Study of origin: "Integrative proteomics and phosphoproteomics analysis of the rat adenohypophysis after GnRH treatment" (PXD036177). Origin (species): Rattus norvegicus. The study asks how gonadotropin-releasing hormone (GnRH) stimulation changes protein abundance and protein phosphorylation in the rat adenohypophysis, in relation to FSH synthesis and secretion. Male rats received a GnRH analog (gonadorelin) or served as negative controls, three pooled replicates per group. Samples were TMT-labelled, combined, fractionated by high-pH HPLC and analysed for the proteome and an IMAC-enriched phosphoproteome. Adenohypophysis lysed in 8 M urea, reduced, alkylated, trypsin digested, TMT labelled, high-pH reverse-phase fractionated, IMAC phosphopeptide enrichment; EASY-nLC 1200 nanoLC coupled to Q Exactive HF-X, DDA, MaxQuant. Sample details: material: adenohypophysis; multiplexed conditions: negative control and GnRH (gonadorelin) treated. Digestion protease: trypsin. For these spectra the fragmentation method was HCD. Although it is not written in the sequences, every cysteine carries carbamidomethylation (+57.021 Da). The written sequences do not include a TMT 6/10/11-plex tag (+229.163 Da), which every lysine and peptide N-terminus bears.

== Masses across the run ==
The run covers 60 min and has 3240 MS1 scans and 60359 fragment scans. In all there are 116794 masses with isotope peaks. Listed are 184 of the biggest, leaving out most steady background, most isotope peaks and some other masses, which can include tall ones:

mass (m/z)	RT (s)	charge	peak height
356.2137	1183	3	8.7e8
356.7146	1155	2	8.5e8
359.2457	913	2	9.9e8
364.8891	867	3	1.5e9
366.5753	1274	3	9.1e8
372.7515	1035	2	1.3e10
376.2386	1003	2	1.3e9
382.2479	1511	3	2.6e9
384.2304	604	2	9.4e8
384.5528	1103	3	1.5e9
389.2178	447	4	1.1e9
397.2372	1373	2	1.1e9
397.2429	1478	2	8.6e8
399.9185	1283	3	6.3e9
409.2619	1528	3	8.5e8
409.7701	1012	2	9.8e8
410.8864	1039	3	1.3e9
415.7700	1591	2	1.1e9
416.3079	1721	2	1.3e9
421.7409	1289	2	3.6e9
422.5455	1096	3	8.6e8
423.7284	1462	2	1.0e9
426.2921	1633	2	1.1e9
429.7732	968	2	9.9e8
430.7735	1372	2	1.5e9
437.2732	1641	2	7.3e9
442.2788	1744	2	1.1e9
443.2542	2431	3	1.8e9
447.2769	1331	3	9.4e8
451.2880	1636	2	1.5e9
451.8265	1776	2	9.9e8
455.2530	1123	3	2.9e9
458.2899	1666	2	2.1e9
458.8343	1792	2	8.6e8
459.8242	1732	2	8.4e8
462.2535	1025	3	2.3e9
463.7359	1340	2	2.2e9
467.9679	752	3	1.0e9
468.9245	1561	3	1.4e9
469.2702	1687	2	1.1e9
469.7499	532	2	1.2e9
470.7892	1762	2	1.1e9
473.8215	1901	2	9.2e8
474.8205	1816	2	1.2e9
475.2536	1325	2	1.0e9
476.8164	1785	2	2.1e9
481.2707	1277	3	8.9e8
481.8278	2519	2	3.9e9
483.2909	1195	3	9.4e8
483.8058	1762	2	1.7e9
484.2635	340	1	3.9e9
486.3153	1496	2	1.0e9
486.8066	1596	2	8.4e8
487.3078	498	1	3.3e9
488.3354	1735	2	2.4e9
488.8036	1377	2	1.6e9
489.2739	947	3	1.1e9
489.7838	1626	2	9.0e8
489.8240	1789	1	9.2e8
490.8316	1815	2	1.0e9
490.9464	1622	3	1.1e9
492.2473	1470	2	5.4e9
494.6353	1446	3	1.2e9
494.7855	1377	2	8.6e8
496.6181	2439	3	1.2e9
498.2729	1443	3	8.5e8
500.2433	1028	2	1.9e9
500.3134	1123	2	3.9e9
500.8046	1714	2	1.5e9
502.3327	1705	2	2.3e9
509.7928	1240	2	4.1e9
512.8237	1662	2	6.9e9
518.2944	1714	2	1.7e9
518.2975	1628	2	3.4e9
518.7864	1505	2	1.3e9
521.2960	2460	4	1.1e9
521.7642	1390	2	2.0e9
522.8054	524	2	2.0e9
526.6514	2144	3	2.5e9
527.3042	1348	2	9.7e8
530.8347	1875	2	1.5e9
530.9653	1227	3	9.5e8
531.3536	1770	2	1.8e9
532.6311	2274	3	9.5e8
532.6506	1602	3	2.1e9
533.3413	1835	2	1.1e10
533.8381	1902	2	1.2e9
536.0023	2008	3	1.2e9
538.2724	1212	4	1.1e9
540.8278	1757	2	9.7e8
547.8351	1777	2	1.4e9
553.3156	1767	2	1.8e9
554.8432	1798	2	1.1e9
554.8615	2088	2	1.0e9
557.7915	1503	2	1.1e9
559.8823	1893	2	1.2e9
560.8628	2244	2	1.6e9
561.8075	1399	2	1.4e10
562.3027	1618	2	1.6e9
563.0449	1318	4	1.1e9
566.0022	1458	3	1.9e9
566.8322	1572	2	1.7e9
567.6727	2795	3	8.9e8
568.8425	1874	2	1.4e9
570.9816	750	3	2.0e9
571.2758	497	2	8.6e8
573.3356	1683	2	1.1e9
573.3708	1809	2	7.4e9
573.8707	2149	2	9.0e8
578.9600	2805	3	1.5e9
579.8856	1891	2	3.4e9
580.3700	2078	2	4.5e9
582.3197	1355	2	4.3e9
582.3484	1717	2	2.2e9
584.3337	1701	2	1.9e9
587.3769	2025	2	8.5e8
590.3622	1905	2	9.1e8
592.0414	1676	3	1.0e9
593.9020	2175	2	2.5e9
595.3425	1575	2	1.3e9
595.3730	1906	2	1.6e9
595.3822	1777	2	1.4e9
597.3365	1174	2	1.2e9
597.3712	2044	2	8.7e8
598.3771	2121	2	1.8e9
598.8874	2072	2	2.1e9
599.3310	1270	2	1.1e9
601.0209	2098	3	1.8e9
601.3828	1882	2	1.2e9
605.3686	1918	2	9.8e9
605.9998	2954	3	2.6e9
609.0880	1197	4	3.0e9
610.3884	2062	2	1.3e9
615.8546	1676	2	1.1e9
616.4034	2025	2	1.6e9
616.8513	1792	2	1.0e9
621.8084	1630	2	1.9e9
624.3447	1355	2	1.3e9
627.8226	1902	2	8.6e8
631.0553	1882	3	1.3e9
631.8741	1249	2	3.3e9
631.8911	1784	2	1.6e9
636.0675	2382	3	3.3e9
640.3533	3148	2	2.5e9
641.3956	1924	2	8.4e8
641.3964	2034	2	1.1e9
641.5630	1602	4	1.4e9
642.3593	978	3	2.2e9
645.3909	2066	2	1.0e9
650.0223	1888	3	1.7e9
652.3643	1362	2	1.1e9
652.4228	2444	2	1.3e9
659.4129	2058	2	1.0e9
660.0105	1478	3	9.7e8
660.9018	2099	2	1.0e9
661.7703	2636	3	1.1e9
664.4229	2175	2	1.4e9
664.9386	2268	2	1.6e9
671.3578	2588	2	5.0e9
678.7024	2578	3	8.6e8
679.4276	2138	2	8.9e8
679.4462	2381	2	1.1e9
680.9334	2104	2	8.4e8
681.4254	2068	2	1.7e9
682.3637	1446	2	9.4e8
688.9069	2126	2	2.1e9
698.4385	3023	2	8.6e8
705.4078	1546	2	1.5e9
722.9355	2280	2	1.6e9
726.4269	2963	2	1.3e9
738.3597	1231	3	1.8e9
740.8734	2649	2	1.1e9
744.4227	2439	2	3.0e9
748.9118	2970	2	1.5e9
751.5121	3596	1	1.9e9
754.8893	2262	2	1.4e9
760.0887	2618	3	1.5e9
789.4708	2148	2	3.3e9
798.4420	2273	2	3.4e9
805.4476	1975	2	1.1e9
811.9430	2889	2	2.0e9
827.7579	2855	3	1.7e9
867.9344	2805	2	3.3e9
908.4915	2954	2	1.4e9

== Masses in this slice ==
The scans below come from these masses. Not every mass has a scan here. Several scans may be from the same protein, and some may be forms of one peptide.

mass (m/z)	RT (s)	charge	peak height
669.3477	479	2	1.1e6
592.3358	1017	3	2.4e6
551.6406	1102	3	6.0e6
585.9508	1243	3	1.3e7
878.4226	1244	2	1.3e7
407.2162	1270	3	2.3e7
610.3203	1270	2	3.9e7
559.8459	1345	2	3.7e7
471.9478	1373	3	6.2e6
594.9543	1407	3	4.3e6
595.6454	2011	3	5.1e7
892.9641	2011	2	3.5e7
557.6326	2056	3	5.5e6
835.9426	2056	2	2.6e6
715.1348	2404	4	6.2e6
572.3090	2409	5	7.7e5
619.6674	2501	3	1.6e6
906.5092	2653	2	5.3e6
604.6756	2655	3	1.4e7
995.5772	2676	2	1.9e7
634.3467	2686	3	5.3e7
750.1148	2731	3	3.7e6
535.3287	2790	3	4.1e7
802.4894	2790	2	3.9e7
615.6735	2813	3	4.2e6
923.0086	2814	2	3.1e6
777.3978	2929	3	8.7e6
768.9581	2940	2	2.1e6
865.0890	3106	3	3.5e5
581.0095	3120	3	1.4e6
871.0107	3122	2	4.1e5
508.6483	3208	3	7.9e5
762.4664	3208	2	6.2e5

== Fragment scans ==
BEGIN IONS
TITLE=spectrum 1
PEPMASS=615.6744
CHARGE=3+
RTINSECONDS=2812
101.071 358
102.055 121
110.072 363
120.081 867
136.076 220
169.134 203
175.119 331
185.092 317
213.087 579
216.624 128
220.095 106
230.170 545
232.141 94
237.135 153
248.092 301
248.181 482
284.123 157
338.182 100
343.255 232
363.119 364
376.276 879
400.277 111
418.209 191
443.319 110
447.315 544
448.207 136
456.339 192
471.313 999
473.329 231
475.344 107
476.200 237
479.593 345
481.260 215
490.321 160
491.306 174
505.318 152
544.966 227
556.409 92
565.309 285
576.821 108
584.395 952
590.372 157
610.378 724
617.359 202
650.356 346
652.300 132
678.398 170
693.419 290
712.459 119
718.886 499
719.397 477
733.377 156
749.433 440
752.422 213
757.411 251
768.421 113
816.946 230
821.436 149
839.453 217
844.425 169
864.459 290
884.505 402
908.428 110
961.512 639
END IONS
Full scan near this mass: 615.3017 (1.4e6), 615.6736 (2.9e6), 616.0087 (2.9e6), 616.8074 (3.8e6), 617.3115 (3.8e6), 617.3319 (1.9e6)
First choice: LGALQGDPDALNLYR - 99%
Assigned peaks:
* 175.119 = y1
* 338.182 = y2
* 565.309 = y4
* 678.398 = y5
* 749.433 = y6
* 864.459 = y7
* 961.512 = y8
* 481.260 = y8++
* 343.255 = b1
* 400.277 = b2
* 471.313 = b3
* 584.395 = b4
* 712.459 = b5
* 884.505 = b7
* 443.319 = a3
* 284.123 = internal PDA
* 101.071 = immonium Q
* 136.076 = immonium Y
* 230.170 = intact tag

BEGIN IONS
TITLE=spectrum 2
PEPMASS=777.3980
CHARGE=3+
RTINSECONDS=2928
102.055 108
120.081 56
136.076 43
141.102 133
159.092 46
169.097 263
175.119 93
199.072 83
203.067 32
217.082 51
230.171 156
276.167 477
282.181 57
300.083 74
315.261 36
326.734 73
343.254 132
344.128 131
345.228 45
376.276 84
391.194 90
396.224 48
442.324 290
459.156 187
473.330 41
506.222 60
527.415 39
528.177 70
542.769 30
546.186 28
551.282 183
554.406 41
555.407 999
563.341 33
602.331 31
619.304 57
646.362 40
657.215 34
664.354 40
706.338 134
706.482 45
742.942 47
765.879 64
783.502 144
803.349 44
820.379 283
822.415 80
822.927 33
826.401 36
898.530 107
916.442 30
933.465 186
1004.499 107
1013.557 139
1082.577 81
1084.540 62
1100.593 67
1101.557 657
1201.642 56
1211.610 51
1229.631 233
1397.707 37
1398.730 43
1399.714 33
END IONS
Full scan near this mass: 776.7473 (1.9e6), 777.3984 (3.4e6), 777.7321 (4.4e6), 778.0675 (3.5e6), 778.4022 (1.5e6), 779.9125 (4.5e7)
First choice: LVLPMDDSEPALNSLDDTR - 99%
Assigned peaks:
* 175.119 = y1
* 276.167 = y2
* 391.194 = y3
* 506.222 = y4
* 619.304 = y5
* 706.338 = y6
* 820.379 = y7
* 933.465 = y8
* 1004.499 = y9
* 1101.557 = y10
* 551.282 = y10++
* 343.254 = b1
* 442.324 = b2
* 555.407 = b3
* 783.502 = b5
* 898.530 = b6
* 1013.557 = b7
* 1100.593 = b8
* 1229.631 = b9
* 803.349 = y7-NH3
* 916.442 = y8-NH3
* 542.769 = y10-NH3++
* 1082.577 = b8-H2O
* 1211.610 = b9-H2O
* 315.261 = a1
* 527.415 = a3
* 1201.642 = a9
* 141.102 = internal PA-CO
* 169.097 = internal PA
* 199.072 = internal SE-H2O
* 203.067 = internal DS
* 217.082 = internal SE
* 282.181 = internal PAL
* 344.128 = internal PMD
* 396.224 = internal PALN
* 459.156 = internal PMDD
* 546.186 = internal PMDDS
* 102.055 = immonium E
* 230.171 = intact tag

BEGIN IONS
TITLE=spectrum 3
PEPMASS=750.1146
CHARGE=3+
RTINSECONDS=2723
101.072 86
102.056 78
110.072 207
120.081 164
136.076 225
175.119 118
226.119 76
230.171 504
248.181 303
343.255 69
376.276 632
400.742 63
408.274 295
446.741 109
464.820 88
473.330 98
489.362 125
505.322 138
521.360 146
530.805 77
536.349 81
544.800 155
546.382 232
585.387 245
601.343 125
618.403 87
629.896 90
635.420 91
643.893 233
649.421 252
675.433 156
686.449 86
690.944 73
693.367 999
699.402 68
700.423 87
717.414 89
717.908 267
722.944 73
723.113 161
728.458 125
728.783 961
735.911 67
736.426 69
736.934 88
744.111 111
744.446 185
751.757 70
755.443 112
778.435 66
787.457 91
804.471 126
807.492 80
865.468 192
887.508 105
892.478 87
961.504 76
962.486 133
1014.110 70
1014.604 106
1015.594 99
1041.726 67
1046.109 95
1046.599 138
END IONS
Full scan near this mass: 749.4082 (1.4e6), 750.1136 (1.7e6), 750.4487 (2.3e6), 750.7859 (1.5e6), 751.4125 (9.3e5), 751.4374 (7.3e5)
First choice: IKDLLQQM(+15.99)EEGLK - 99%
Assigned peaks:
* 376.276 = y1
* 489.362 = y2
* 546.382 = y3
* 675.433 = y4
* 804.471 = y5
* 717.414 = y10++
* 343.255 = b1
* 408.274 = b3++
* 464.820 = b4++
* 1041.726 = b5
* 521.360 = b5++
* 585.387 = b6++
* 649.421 = b7++
* 722.944 = b8++
* 787.457 = b9++
* 887.508 = y6-CH4SO
* 778.435 = b9-H2O++
* 728.783 = precursor-CH4SO+++
* 744.111 = precursor-H2O+++
* 744.446 = precursor-NH3+++
* 101.072 = immonium Q
* 102.056 = immonium E
* 230.171 = intact tag

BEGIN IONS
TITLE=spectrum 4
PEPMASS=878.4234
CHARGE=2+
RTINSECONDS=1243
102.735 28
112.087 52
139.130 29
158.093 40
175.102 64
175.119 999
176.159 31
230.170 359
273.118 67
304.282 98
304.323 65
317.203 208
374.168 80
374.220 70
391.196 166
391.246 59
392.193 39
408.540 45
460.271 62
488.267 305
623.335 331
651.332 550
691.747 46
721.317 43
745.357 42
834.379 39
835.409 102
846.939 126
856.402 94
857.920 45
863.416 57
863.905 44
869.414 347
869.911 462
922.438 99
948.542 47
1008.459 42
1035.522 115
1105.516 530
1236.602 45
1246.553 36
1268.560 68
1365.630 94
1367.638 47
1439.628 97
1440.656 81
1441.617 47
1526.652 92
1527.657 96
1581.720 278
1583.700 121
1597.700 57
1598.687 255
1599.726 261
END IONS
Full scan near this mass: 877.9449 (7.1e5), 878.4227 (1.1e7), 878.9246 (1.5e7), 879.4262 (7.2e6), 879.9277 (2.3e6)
First choice: SGNYPSSLSNETDR - 99%
Assigned peaks:
* 175.119 = y1
* 391.196 = y3
* 721.317 = y6
* 834.379 = y7
* 1008.459 = y9
* 1105.516 = y10
* 1268.560 = y11
* 1439.628 = y13
* 317.203 = b1
* 374.220 = b2
* 488.267 = b3
* 651.332 = b4
* 835.409 = b6
* 922.438 = b7
* 1035.522 = b8
* 1236.602 = b10
* 1365.630 = b11
* 1581.720 = b13
* 158.093 = y1-NH3
* 273.118 = y2-NH3
* 374.168 = y3-NH3
* 460.271 = a3
* 623.335 = a4
* 869.414 = precursor-H2O++
* 869.911 = precursor-NH3++
* 112.087 = immonium R-NH3
* 230.170 = intact tag

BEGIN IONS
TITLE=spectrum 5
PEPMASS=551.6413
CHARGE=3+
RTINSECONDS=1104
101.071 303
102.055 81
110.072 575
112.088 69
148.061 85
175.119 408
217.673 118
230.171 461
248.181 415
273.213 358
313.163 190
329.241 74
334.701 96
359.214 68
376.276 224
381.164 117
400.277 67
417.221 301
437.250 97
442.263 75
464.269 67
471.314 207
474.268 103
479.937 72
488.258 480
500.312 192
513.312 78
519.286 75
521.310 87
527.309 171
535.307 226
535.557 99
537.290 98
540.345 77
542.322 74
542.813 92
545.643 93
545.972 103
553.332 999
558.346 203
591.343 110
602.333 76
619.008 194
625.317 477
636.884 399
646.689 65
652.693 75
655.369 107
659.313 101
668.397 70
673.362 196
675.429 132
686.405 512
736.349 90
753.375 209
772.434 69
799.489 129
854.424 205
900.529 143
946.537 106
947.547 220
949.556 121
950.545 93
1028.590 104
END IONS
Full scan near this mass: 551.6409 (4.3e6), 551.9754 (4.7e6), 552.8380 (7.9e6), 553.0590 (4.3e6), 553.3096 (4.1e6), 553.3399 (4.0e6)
First choice: VAASQLTQHAGGQR - 99%
Assigned peaks:
* 175.119 = y1
* 417.221 = y4
* 488.258 = y5
* 625.317 = y6
* 313.163 = y6++
* 753.375 = y7
* 854.424 = y8
* 329.241 = b1
* 400.277 = b2
* 471.314 = b3
* 558.346 = b4
* 686.405 = b5
* 799.489 = b6
* 900.529 = b7
* 1028.590 = b8
* 736.349 = y7-NH3
* 668.397 = b5-H2O
* 101.071 = immonium Q
* 110.072 = immonium H
* 112.088 = immonium R-NH3
* 230.171 = intact tag

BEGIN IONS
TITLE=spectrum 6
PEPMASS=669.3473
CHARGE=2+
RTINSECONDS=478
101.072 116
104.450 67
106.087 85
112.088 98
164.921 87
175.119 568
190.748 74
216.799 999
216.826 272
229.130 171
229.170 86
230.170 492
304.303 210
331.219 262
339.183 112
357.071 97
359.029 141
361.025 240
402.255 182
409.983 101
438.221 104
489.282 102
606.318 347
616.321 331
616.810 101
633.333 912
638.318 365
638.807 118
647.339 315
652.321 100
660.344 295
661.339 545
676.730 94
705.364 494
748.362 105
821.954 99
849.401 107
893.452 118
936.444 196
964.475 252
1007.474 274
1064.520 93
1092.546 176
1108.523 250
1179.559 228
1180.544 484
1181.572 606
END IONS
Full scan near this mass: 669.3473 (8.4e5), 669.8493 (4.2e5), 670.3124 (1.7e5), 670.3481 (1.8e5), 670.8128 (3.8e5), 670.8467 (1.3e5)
First choice: TASTN(+0.98)STAQAR - 99%
Assigned peaks:
* 175.119 = y1
* 633.333 = y6
* 748.362 = y7
* 849.401 = y8
* 936.444 = y9
* 1007.474 = y10
* 331.219 = b1
* 402.255 = b2
* 489.282 = b3
* 705.364 = b5
* 893.452 = b7
* 964.475 = b8
* 1092.546 = b9
* 229.130 = y2-NH3
* 660.344 = precursor-H2O++
* 101.072 = immonium Q
* 112.088 = immonium R-NH3
* 230.170 = intact tag

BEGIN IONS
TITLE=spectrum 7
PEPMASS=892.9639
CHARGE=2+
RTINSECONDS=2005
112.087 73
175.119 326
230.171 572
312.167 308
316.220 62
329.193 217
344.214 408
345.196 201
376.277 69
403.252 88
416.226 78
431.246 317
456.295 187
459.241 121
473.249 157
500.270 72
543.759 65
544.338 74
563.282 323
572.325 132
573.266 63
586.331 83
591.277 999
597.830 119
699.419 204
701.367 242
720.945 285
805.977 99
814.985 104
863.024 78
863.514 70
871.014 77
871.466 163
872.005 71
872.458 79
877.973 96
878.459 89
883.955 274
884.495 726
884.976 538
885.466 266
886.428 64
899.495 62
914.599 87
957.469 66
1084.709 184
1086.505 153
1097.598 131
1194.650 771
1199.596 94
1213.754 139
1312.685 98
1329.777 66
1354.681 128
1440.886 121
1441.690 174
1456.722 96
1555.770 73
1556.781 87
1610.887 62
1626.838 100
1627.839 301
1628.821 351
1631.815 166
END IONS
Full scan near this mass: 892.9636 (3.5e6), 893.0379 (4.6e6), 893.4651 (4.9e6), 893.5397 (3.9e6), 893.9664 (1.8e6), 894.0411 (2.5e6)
First choice: NSCPPTAELLGSPGR - 99%
Assigned peaks:
* 175.119 = y1
* 329.193 = y3
* 416.226 = y4
* 473.249 = y5
* 586.331 = y6
* 699.419 = y7
* 899.495 = y9
* 1097.598 = y11
* 1194.650 = y12
* 597.830 = y12++
* 1354.681 = y13
* 344.214 = b1
* 431.246 = b2
* 591.277 = b3
* 886.428 = b6
* 957.469 = b7
* 1086.505 = b8
* 1199.596 = b9
* 1312.685 = b10
* 1456.722 = b12
* 312.167 = y3-NH3
* 573.266 = b3-H2O
* 316.220 = a1
* 403.252 = a2
* 563.282 = a3
* 883.955 = precursor-H2O++
* 112.087 = immonium R-NH3
* 230.171 = intact tag

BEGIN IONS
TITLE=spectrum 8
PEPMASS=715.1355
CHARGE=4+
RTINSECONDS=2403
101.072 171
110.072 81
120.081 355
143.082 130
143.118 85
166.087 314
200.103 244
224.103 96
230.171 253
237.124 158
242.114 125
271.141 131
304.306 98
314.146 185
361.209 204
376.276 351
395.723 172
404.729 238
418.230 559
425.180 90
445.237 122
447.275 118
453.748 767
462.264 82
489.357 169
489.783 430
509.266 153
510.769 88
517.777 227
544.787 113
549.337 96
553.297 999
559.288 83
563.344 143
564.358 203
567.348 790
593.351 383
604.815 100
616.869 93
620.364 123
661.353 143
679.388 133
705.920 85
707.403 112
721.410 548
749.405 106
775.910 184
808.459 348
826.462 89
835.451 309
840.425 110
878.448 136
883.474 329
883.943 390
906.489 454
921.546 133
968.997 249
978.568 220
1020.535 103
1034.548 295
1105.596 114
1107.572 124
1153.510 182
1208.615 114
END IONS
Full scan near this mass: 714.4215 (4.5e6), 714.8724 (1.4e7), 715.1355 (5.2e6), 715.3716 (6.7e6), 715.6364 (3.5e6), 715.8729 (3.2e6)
First choice: HSLPSGLGLSETQITSHGFDSTK - 99%
Assigned peaks:
* 376.276 = y1
* 564.358 = y3
* 679.388 = y4
* 826.462 = y5
* 883.474 = y6
* 1020.535 = y7
* 510.769 = y7++
* 1107.572 = y8
* 1208.615 = y9
* 604.815 = y9++
* 661.353 = y10++
* 775.910 = y12++
* 840.425 = y13++
* 883.943 = y14++
* 968.997 = y16++
* 567.348 = b3
* 808.459 = b6
* 404.729 = b6++
* 921.546 = b7
* 978.568 = b8
* 489.783 = b8++
* 549.337 = b3-H2O
* 395.723 = b6-H2O++
* 224.103 = internal PSG-H2O
* 242.114 = internal PSG
* 101.072 = immonium Q
* 110.072 = immonium H
* 120.081 = immonium F
* 230.171 = intact tag

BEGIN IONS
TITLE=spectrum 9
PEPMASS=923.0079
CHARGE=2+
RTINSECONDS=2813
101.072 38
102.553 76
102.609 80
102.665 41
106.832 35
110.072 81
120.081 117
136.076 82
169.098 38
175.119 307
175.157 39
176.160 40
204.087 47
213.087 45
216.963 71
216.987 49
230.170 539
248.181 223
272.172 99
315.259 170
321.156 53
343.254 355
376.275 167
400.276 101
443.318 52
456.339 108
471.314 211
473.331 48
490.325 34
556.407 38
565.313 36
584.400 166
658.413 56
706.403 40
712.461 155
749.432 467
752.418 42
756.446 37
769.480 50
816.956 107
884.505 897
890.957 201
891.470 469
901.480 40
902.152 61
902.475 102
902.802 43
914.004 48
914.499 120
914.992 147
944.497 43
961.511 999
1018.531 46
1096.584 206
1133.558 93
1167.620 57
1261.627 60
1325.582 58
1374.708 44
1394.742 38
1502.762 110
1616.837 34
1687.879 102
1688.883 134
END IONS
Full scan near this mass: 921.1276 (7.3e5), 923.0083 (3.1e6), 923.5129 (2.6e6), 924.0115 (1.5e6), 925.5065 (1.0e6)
The same neutral mass as scan 1, at another charge and at about the same time. Shared peaks include that scan's b3, b4, b5, b7, y1, y4, y6 and y8.
First choice: LGALQGDPDALNLYR - 99%
Assigned peaks:
* 175.119 = y1
* 565.313 = y4
* 749.432 = y6
* 961.511 = y8
* 1133.558 = y10
* 1261.627 = y11
* 1374.708 = y12
* 1502.762 = y14
* 343.254 = b1
* 400.276 = b2
* 471.314 = b3
* 584.400 = b4
* 712.461 = b5
* 769.480 = b6
* 884.505 = b7
* 1096.584 = b9
* 1167.620 = b10
* 1394.742 = b12
* 321.156 = y2-NH3
* 315.259 = a1
* 443.318 = a3
* 914.004 = precursor-H2O++
* 914.499 = precursor-NH3++
* 213.087 = internal DP
* 101.072 = immonium Q
* 136.076 = immonium Y
* 230.170 = intact tag

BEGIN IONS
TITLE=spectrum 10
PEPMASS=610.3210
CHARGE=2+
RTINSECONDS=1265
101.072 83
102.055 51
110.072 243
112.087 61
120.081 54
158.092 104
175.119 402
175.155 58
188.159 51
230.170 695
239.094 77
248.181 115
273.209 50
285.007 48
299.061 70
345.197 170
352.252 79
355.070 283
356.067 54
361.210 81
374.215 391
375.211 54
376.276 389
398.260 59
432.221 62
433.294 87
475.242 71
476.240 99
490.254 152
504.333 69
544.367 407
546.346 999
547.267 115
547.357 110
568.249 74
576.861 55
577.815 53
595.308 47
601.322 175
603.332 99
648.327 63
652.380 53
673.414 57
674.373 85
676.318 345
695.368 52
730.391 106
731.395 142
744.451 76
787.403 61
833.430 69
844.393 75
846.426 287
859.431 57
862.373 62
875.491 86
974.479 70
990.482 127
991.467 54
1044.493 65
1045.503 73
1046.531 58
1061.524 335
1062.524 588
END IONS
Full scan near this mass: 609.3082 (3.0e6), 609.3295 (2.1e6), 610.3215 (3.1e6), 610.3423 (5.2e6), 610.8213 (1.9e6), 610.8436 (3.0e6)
First choice: MELQDQAR - 99%
Assigned peaks:
* 175.119 = y1
* 374.215 = y3
* 730.391 = y6
* 859.431 = y7
* 361.210 = b1
* 490.254 = b2
* 603.332 = b3
* 731.395 = b4
* 846.426 = b5
* 974.479 = b6
* 1045.503 = b7
* 158.092 = y1-NH3
* 601.322 = precursor-H2O++
* 101.072 = immonium Q
* 102.055 = immonium E
* 112.087 = immonium R-NH3
* 230.170 = intact tag

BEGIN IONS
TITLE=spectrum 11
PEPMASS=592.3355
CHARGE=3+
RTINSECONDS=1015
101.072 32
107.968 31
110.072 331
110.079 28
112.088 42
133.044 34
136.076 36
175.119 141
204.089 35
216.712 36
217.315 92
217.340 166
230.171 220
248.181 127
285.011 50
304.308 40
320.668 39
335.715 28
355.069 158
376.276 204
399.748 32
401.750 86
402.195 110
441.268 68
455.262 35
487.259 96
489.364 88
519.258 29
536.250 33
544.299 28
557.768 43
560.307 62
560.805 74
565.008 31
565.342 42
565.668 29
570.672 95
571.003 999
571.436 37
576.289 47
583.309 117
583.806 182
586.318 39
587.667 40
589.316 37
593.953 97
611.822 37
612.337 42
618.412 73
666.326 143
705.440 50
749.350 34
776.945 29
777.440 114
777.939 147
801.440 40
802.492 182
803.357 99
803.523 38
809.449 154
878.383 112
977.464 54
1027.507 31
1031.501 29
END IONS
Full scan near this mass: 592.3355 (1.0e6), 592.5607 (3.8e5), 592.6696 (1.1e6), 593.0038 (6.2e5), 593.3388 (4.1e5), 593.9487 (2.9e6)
First choice: QRPSGAM(+15.99)PSEIK - 90%
Assigned peaks:
* 376.276 = y1
* 489.364 = y2
* 618.412 = y3
* 705.440 = y4
* 802.492 = y5
* 401.750 = y5++
* 487.259 = b7++
* 809.449 = b6-NH3
* 571.003 = precursor-CH4SO+++
* 101.072 = immonium Q
* 112.088 = immonium R-NH3
* 230.171 = intact tag

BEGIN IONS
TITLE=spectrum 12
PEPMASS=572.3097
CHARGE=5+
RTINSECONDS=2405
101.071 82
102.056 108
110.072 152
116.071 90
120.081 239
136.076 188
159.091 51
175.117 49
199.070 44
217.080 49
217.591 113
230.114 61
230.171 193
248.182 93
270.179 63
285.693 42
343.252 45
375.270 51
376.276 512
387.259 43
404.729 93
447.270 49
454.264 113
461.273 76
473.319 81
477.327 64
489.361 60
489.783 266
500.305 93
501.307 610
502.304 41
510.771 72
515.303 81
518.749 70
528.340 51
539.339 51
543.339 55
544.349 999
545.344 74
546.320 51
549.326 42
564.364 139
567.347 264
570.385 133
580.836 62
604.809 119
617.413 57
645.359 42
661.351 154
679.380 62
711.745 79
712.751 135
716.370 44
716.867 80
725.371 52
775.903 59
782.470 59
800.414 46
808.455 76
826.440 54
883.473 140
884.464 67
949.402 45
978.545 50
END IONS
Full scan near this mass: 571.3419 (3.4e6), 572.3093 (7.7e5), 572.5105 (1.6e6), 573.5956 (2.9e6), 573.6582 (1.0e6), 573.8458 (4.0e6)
Same neutral mass as scan 8, at another charge and at about the same time. Shared peaks include scan 8's y1, y3, y4, y6, y7++, y9++, y10++ and y12++.
First choice: HSLPSGLGLSETQITSHGFDSTK - 99%
Assigned peaks:
* 376.276 = y1
* 477.327 = y2
* 564.364 = y3
* 679.380 = y4
* 826.440 = y5
* 883.473 = y6
* 510.771 = y7++
* 604.809 = y9++
* 661.351 = y10++
* 725.371 = y11++
* 775.903 = y12++
* 454.264 = b2
* 567.347 = b3
* 808.455 = b6
* 404.729 = b6++
* 461.273 = b7++
* 978.545 = b8
* 489.783 = b8++
* 546.320 = b9++
* 716.370 = y11-H2O++
* 716.867 = y11-NH3++
* 549.326 = b3-H2O
* 580.836 = b10-H2O++
* 645.359 = b11-H2O++
* 199.070 = internal SE-H2O
* 217.080 = internal SE
* 230.114 = internal TQ
* 101.071 = immonium Q
* 102.056 = immonium E
* 110.072 = immonium H
* 120.081 = immonium F
* 230.171 = intact tag

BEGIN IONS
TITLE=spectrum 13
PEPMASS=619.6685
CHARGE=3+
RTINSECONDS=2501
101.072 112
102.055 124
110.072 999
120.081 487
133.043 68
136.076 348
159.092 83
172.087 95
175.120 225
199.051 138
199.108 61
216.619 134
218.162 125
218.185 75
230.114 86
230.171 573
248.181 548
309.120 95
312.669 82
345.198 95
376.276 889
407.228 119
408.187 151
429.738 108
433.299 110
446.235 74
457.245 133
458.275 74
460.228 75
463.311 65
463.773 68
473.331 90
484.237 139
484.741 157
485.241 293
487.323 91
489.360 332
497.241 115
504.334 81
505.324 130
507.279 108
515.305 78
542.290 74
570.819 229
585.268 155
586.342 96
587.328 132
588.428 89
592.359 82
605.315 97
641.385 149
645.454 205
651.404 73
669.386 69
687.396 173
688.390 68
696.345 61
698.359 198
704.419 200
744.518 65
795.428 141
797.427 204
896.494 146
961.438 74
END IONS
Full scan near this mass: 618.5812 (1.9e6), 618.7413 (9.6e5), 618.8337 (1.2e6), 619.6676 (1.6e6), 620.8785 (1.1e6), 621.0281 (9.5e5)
First choice: no peptide assigned

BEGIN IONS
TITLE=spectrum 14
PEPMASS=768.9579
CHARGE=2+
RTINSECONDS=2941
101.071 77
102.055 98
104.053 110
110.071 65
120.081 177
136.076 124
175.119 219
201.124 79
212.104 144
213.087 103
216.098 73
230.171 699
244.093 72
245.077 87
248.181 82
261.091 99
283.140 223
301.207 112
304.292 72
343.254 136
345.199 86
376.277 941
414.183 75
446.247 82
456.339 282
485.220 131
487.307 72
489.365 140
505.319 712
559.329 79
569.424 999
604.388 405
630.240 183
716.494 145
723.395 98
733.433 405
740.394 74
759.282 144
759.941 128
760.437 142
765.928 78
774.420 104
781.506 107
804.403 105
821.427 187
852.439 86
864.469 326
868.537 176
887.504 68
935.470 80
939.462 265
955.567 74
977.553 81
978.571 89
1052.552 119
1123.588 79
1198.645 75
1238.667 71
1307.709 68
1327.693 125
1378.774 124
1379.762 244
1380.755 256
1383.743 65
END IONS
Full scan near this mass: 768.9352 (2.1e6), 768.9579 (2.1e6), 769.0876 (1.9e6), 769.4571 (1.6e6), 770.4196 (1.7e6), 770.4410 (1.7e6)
First choice: DTIFDNILK - 99%
Assigned peaks:
* 376.277 = y1
* 489.365 = y2
* 716.494 = y4
* 978.571 = y6
* 345.199 = b1
* 446.247 = b2
* 559.329 = b3
* 821.427 = b5
* 935.470 = b6
* 759.941 = precursor-H2O++
* 760.437 = precursor-NH3++
* 120.081 = immonium F
* 230.171 = intact tag

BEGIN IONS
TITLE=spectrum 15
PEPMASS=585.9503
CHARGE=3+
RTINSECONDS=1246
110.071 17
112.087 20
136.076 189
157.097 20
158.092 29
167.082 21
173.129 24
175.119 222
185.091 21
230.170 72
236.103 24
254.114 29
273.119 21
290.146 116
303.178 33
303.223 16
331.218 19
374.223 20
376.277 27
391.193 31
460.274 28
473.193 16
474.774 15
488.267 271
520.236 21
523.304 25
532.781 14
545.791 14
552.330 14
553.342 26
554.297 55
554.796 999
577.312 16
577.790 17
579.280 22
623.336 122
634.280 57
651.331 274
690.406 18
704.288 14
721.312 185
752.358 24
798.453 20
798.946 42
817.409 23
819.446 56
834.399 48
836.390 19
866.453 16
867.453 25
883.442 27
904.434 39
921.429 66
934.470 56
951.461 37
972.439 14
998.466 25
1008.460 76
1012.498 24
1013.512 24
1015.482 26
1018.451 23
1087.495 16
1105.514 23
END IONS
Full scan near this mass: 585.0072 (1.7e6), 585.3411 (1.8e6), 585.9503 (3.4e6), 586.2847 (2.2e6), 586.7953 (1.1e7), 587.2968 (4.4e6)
Same neutral mass as scan 4, in a different charge state and at about the same time. Shared peaks include that scan's b2, b3, b4, y1, y3, y6, y9 and y10.
First choice: SGNYPSSLSNETDR - 99%
Assigned peaks:
* 175.119 = y1
* 290.146 = y2
* 391.193 = y3
* 520.236 = y4
* 634.280 = y5
* 721.312 = y6
* 834.399 = y7
* 921.429 = y8
* 1008.460 = y9
* 1105.514 = y10
* 374.223 = b2
* 488.267 = b3
* 651.331 = b4
* 158.092 = y1-NH3
* 273.119 = y2-NH3
* 704.288 = y6-NH3
* 1087.495 = y10-H2O
* 817.409 = b6-H2O
* 904.434 = b7-H2O
* 460.274 = a3
* 623.336 = a4
* 157.097 = internal PS-CO
* 167.082 = internal PS-H2O
* 185.091 = internal PS
* 112.087 = immonium R-NH3
* 136.076 = immonium Y
* 230.170 = intact tag

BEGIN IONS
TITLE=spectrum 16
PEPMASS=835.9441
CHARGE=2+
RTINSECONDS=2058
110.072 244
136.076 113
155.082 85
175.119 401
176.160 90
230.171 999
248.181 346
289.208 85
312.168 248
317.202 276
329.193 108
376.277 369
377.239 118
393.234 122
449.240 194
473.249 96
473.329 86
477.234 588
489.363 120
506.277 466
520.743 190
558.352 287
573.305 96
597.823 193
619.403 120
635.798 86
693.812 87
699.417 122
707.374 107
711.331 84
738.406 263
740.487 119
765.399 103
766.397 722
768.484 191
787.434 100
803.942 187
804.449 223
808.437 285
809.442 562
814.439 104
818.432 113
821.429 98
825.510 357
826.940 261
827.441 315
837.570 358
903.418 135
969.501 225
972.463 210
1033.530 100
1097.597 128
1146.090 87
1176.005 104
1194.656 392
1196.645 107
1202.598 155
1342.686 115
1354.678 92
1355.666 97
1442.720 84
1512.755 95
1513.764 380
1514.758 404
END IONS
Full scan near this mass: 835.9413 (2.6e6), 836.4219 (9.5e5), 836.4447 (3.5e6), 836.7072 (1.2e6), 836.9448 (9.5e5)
Compared with scan 7, this peptide measures about 114.04 Da lighter. The peaks in common include that scan's y1, y3, y5, y7, y11, y12, y12++ and y13. Shifted by that mass: scan 7's b2 to 317.202 (b1 here), b3 to 477.234 (b2 here), b8 to 972.463 (b7 here), b12 to 1342.686 (b11 here).
First choice: SCPPTAELLGSPGR - 99%
Assigned peaks:
* 175.119 = y1
* 329.193 = y3
* 473.249 = y5
* 699.417 = y7
* 1097.597 = y11
* 1194.656 = y12
* 597.823 = y12++
* 1354.678 = y13
* 317.202 = b1
* 477.234 = b2
* 972.463 = b7
* 1342.686 = b11
* 312.168 = y3-NH3
* 289.208 = a1
* 449.240 = a2
* 826.940 = precursor-H2O++
* 230.171 = intact tag
* 827.441 = precursor-H2O++ M+1

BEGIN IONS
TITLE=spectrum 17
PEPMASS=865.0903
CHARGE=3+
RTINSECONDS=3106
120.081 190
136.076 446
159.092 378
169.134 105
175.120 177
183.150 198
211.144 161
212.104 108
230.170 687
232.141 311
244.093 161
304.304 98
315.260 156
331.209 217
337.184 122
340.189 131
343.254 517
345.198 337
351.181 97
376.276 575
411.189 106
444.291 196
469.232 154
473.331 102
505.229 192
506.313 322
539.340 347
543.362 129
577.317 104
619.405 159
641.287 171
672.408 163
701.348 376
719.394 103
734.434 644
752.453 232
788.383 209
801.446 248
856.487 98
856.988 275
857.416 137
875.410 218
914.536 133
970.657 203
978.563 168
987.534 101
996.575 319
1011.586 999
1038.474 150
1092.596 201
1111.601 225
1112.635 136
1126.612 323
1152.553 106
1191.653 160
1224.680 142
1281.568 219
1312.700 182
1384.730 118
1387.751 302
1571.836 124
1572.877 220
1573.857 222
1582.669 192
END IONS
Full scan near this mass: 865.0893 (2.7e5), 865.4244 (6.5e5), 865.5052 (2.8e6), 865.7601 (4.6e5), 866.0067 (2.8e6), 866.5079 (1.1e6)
First choice: DCPVSSYNEWDPLEEVIVGR - 99%
Assigned peaks:
* 175.120 = y1
* 232.141 = y2
* 331.209 = y3
* 444.291 = y4
* 543.362 = y5
* 672.408 = y6
* 801.446 = y7
* 914.536 = y8
* 1011.586 = y9
* 1126.612 = y10
* 1312.700 = y11
* 345.198 = b1
* 505.229 = b2
* 701.348 = b4
* 788.383 = b5
* 875.410 = b6
* 1038.474 = b7
* 1281.568 = b9
* 1582.669 = b11
* 857.416 = b6-H2O
* 183.150 = internal PL-CO
* 211.144 = internal PL
* 244.093 = internal NE
* 340.189 = internal PLE
* 469.232 = internal PLEE
* 136.076 = immonium Y
* 159.092 = immonium W
* 230.170 = intact tag
Looks chimeric with: IYLDMLNVYK, 2+, precursor 865.51. Ions: y1 376.276, y2 539.340, b3 619.405, b4 734.434, y4 752.453, y6 996.575, b7 1092.596, y7 1111.601, y8 1224.680, y9 1387.751

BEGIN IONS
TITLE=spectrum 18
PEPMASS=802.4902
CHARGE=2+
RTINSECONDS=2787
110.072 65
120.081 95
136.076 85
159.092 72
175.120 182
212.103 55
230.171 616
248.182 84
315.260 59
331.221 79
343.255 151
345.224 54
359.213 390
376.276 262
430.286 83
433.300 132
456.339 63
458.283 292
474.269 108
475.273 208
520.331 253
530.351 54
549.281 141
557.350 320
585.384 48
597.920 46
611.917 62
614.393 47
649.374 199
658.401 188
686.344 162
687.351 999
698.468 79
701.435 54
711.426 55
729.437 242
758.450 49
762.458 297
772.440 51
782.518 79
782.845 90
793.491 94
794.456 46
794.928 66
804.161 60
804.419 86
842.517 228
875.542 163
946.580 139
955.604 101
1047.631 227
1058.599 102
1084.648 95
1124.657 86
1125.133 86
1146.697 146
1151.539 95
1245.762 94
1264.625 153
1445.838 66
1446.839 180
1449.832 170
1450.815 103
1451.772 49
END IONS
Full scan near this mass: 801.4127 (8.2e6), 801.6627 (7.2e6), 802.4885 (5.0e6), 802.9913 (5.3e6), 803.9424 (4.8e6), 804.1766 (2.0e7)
First choice: EVVTAIIESGK - 99%
Assigned peaks:
* 376.276 = y1
* 433.300 = y2
* 520.331 = y3
* 649.374 = y4
* 762.458 = y5
* 875.542 = y6
* 946.580 = y7
* 1047.631 = y8
* 1146.697 = y9
* 1245.762 = y10
* 359.213 = b1
* 458.283 = b2
* 557.350 = b3
* 658.401 = b4
* 729.437 = b5
* 842.517 = b6
* 955.604 = b7
* 1084.648 = b8
* 711.426 = b5-H2O
* 331.221 = a1
* 430.286 = a2
* 793.491 = precursor-H2O++
* 230.171 = intact tag

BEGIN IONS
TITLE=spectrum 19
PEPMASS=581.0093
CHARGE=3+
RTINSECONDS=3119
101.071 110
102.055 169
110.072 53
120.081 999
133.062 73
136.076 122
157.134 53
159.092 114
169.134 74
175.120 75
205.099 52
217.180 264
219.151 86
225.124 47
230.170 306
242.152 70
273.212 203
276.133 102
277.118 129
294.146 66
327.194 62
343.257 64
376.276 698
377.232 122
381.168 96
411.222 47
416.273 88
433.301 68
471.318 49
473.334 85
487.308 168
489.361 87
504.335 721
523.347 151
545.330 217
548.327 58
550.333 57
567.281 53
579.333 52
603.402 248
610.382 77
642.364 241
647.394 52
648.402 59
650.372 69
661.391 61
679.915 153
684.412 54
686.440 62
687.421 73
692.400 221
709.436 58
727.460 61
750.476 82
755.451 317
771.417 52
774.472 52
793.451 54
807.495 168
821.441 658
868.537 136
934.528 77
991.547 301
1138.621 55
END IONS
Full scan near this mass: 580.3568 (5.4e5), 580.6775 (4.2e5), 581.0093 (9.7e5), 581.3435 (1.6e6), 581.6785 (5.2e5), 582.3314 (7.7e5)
First choice: FPAFELGFVQK - 99%
Assigned peaks:
* 376.276 = y1
* 504.335 = y2
* 603.402 = y3
* 750.476 = y4
* 807.495 = y5
* 545.330 = b3
* 692.400 = b4
* 821.441 = b5
* 934.528 = b6
* 991.547 = b7
* 1138.621 = b8
* 487.308 = y2-NH3
* 793.451 = a5
* 205.099 = internal GF
* 277.118 = internal FE
* 101.071 = immonium Q
* 102.055 = immonium E
* 120.081 = immonium F
* 230.170 = intact tag

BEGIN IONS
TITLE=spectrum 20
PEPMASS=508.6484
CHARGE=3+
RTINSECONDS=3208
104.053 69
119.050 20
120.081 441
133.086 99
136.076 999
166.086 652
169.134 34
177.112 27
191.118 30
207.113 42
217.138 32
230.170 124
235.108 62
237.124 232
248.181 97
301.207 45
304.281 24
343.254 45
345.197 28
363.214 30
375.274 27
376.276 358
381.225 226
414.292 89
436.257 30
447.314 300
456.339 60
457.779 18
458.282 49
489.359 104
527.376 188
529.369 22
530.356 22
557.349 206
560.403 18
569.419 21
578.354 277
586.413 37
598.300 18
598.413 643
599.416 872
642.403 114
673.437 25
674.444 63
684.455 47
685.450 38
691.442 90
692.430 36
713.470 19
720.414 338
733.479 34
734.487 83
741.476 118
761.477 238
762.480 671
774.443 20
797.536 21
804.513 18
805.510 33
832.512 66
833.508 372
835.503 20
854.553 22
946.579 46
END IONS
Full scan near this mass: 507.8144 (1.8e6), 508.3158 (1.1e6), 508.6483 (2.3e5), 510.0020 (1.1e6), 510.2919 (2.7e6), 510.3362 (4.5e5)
First choice: DLVYILMAK - 99%
Assigned peaks:
* 376.276 = y1
* 447.314 = y2
* 578.354 = y3
* 691.442 = y4
* 345.197 = b1
* 458.282 = b2
* 557.349 = b3
* 720.414 = b4
* 946.579 = b6
* 104.053 = immonium M
* 136.076 = immonium Y
* 230.170 = intact tag

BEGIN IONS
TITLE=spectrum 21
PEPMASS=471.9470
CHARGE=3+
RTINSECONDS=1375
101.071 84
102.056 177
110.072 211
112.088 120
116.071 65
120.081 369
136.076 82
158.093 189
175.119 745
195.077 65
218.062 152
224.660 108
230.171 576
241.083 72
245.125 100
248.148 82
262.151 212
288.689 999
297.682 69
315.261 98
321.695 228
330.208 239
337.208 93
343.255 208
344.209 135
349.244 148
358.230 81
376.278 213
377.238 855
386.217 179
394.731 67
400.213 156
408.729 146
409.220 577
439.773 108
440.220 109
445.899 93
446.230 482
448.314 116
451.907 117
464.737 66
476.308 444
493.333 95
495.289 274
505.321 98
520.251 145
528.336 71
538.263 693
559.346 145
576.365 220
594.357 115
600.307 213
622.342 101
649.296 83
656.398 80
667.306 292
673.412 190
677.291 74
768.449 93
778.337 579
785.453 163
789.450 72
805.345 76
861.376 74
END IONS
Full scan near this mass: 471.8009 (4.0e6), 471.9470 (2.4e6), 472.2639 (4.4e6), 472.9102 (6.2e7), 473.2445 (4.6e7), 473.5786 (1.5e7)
First choice: QHVFPAEK - 99%
Assigned peaks:
* 376.278 = y1
* 505.321 = y2
* 673.412 = y4
* 337.208 = y4++
* 358.230 = b1
* 495.289 = b2
* 248.148 = b2++
* 594.357 = b3
* 297.682 = b3++
* 101.071 = immonium Q
* 102.056 = immonium E
* 110.072 = immonium H
* 120.081 = immonium F
* 230.171 = intact tag

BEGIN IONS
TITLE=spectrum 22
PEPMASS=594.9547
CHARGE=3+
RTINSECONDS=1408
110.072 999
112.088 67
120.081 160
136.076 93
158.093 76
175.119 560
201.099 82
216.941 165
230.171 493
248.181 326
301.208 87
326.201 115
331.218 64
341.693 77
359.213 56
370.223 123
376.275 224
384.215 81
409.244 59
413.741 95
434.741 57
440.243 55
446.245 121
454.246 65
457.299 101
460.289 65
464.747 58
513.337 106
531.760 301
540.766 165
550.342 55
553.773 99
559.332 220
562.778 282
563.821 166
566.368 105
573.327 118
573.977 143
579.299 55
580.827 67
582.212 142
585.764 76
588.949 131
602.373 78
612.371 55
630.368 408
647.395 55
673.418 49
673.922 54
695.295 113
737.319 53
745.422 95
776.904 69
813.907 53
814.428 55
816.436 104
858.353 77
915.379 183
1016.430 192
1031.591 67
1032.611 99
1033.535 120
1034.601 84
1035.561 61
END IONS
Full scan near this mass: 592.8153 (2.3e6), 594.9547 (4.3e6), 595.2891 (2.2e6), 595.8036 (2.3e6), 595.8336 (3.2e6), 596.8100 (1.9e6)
First choice: ELSAHTGYLSCCR - 95%
Assigned peaks:
* 175.119 = y1
* 582.212 = y4
* 695.295 = y5
* 858.353 = y6
* 915.379 = y7
* 1016.430 = y8
* 359.213 = b1
* 559.332 = b3
* 630.368 = b4
* 384.215 = b5++
* 434.741 = b6++
* 158.093 = y1-NH3
* 454.246 = b7-H2O++
* 331.218 = a1
* 602.373 = a4
* 588.949 = precursor-H2O+++
* 110.072 = immonium H
* 112.088 = immonium R-NH3
* 136.076 = immonium Y
* 230.171 = intact tag

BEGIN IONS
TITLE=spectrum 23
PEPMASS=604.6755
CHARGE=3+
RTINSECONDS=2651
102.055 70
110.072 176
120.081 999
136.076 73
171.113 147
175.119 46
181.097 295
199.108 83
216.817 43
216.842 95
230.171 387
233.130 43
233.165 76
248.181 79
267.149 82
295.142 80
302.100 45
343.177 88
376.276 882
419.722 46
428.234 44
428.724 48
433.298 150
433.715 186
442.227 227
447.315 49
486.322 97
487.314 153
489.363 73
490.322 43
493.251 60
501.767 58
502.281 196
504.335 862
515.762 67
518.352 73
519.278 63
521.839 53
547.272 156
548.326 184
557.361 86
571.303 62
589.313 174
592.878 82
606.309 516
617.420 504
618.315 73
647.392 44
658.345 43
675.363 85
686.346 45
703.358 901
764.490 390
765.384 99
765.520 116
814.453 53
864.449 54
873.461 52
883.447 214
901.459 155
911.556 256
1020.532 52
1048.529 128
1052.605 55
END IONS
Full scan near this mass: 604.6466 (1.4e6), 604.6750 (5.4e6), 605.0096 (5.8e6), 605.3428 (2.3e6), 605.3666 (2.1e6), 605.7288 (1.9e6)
First choice: SGQSNPTFFLQK - 99%
Assigned peaks:
* 376.276 = y1
* 504.335 = y2
* 617.420 = y3
* 764.490 = y4
* 911.556 = y5
* 502.281 = b3
* 589.313 = b4
* 703.358 = b5
* 901.459 = b7
* 1048.529 = b8
* 486.322 = y2-H2O
* 487.314 = y2-NH3
* 571.303 = b4-H2O
* 883.447 = b7-H2O
* 675.363 = a5
* 873.461 = a7
* 1020.532 = a8
* 171.113 = internal PT-CO
* 181.097 = internal PT-H2O
* 199.108 = internal PT
* 120.081 = immonium F
* 230.171 = intact tag

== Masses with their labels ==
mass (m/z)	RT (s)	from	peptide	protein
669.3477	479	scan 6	TASTN(+0.98)STAQAR	Gng12
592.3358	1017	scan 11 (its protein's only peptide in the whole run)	QRPSGAM(+15.99)PSEIK	Nog (rests on one peptide)
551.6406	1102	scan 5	VAASQLTQHAGGQR	Arfip1
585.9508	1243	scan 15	SGNYPSSLSNETDR	Lancl2
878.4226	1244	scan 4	SGNYPSSLSNETDR	Lancl2
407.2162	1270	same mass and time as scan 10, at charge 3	MELQDQAR	Acad11
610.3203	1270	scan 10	MELQDQAR	Acad11
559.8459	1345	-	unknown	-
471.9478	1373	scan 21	QHVFPAEK	Acad11
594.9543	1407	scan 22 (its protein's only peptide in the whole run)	ELSAHTGYLSCCR	Gnb3 (rests on one peptide)
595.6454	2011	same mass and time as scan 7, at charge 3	NSCPPTAELLGSPGR	Gpx3
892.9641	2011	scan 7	NSCPPTAELLGSPGR	Gpx3
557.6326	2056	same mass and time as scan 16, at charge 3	SCPPTAELLGSPGR	Gpx3
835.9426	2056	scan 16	SCPPTAELLGSPGR	Gpx3
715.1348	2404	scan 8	HSLPSGLGLSETQITSHGFDSTK	Arfip1
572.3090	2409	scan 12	HSLPSGLGLSETQITSHGFDSTK	Arfip1
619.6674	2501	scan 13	unknown	-
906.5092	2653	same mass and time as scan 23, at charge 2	SGQSNPTFFLQK	Acad11
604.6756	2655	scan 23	SGQSNPTFFLQK	Acad11
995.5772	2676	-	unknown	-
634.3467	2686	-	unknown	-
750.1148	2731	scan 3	IKDLLQQM(+15.99)EEGLK	Lancl2
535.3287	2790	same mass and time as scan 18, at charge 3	EVVTAIIESGK	Lancl2
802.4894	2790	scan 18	EVVTAIIESGK	Lancl2
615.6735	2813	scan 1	LGALQGDPDALNLYR	Vps18
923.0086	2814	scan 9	LGALQGDPDALNLYR	Vps18
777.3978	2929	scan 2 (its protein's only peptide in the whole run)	LVLPMDDSEPALNSLDDTR	Slc9a6 (rests on one peptide)
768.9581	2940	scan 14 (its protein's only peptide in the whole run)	DTIFDNILK	Gna12 (rests on one peptide)
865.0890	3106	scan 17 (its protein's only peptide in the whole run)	DCPVSSYNEWDPLEEVIVGR	Gatm (rests on one peptide)
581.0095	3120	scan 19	FPAFELGFVQK	Lancl2
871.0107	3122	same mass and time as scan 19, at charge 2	FPAFELGFVQK	Lancl2
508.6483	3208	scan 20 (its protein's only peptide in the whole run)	DLVYILMAK	Ints8 (rests on one peptide)
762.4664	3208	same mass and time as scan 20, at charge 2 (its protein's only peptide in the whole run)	DLVYILMAK	Ints8 (rests on one peptide)

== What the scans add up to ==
- Scans 3, 4, 15, 18 and 19: 4 peptides of LanC-like protein 2 (Lancl2, F7EU69). These scans cover residues 101-113, 246-256, 323-336 and 459-469 of its 470 residues.
- Scans 5, 8 and 12: 2 peptides of Arfaptin-1 (Arfip1, Q9JHU5). These scans cover residues 35-57 and 83-96 of its 366 residues.
- Scans 7 and 16: 2 peptides of Glutathione peroxidase 3 (Gpx3, P23764). These scans cover residues 154-168 of its 226 residues.
- Scans 10, 21 and 23: 3 peptides of Acyl-CoA dehydrogenase family member 11 (Acad11, B3DMA2). These scans cover residues 49-60, 391-398 and 766-773 of its 779 residues.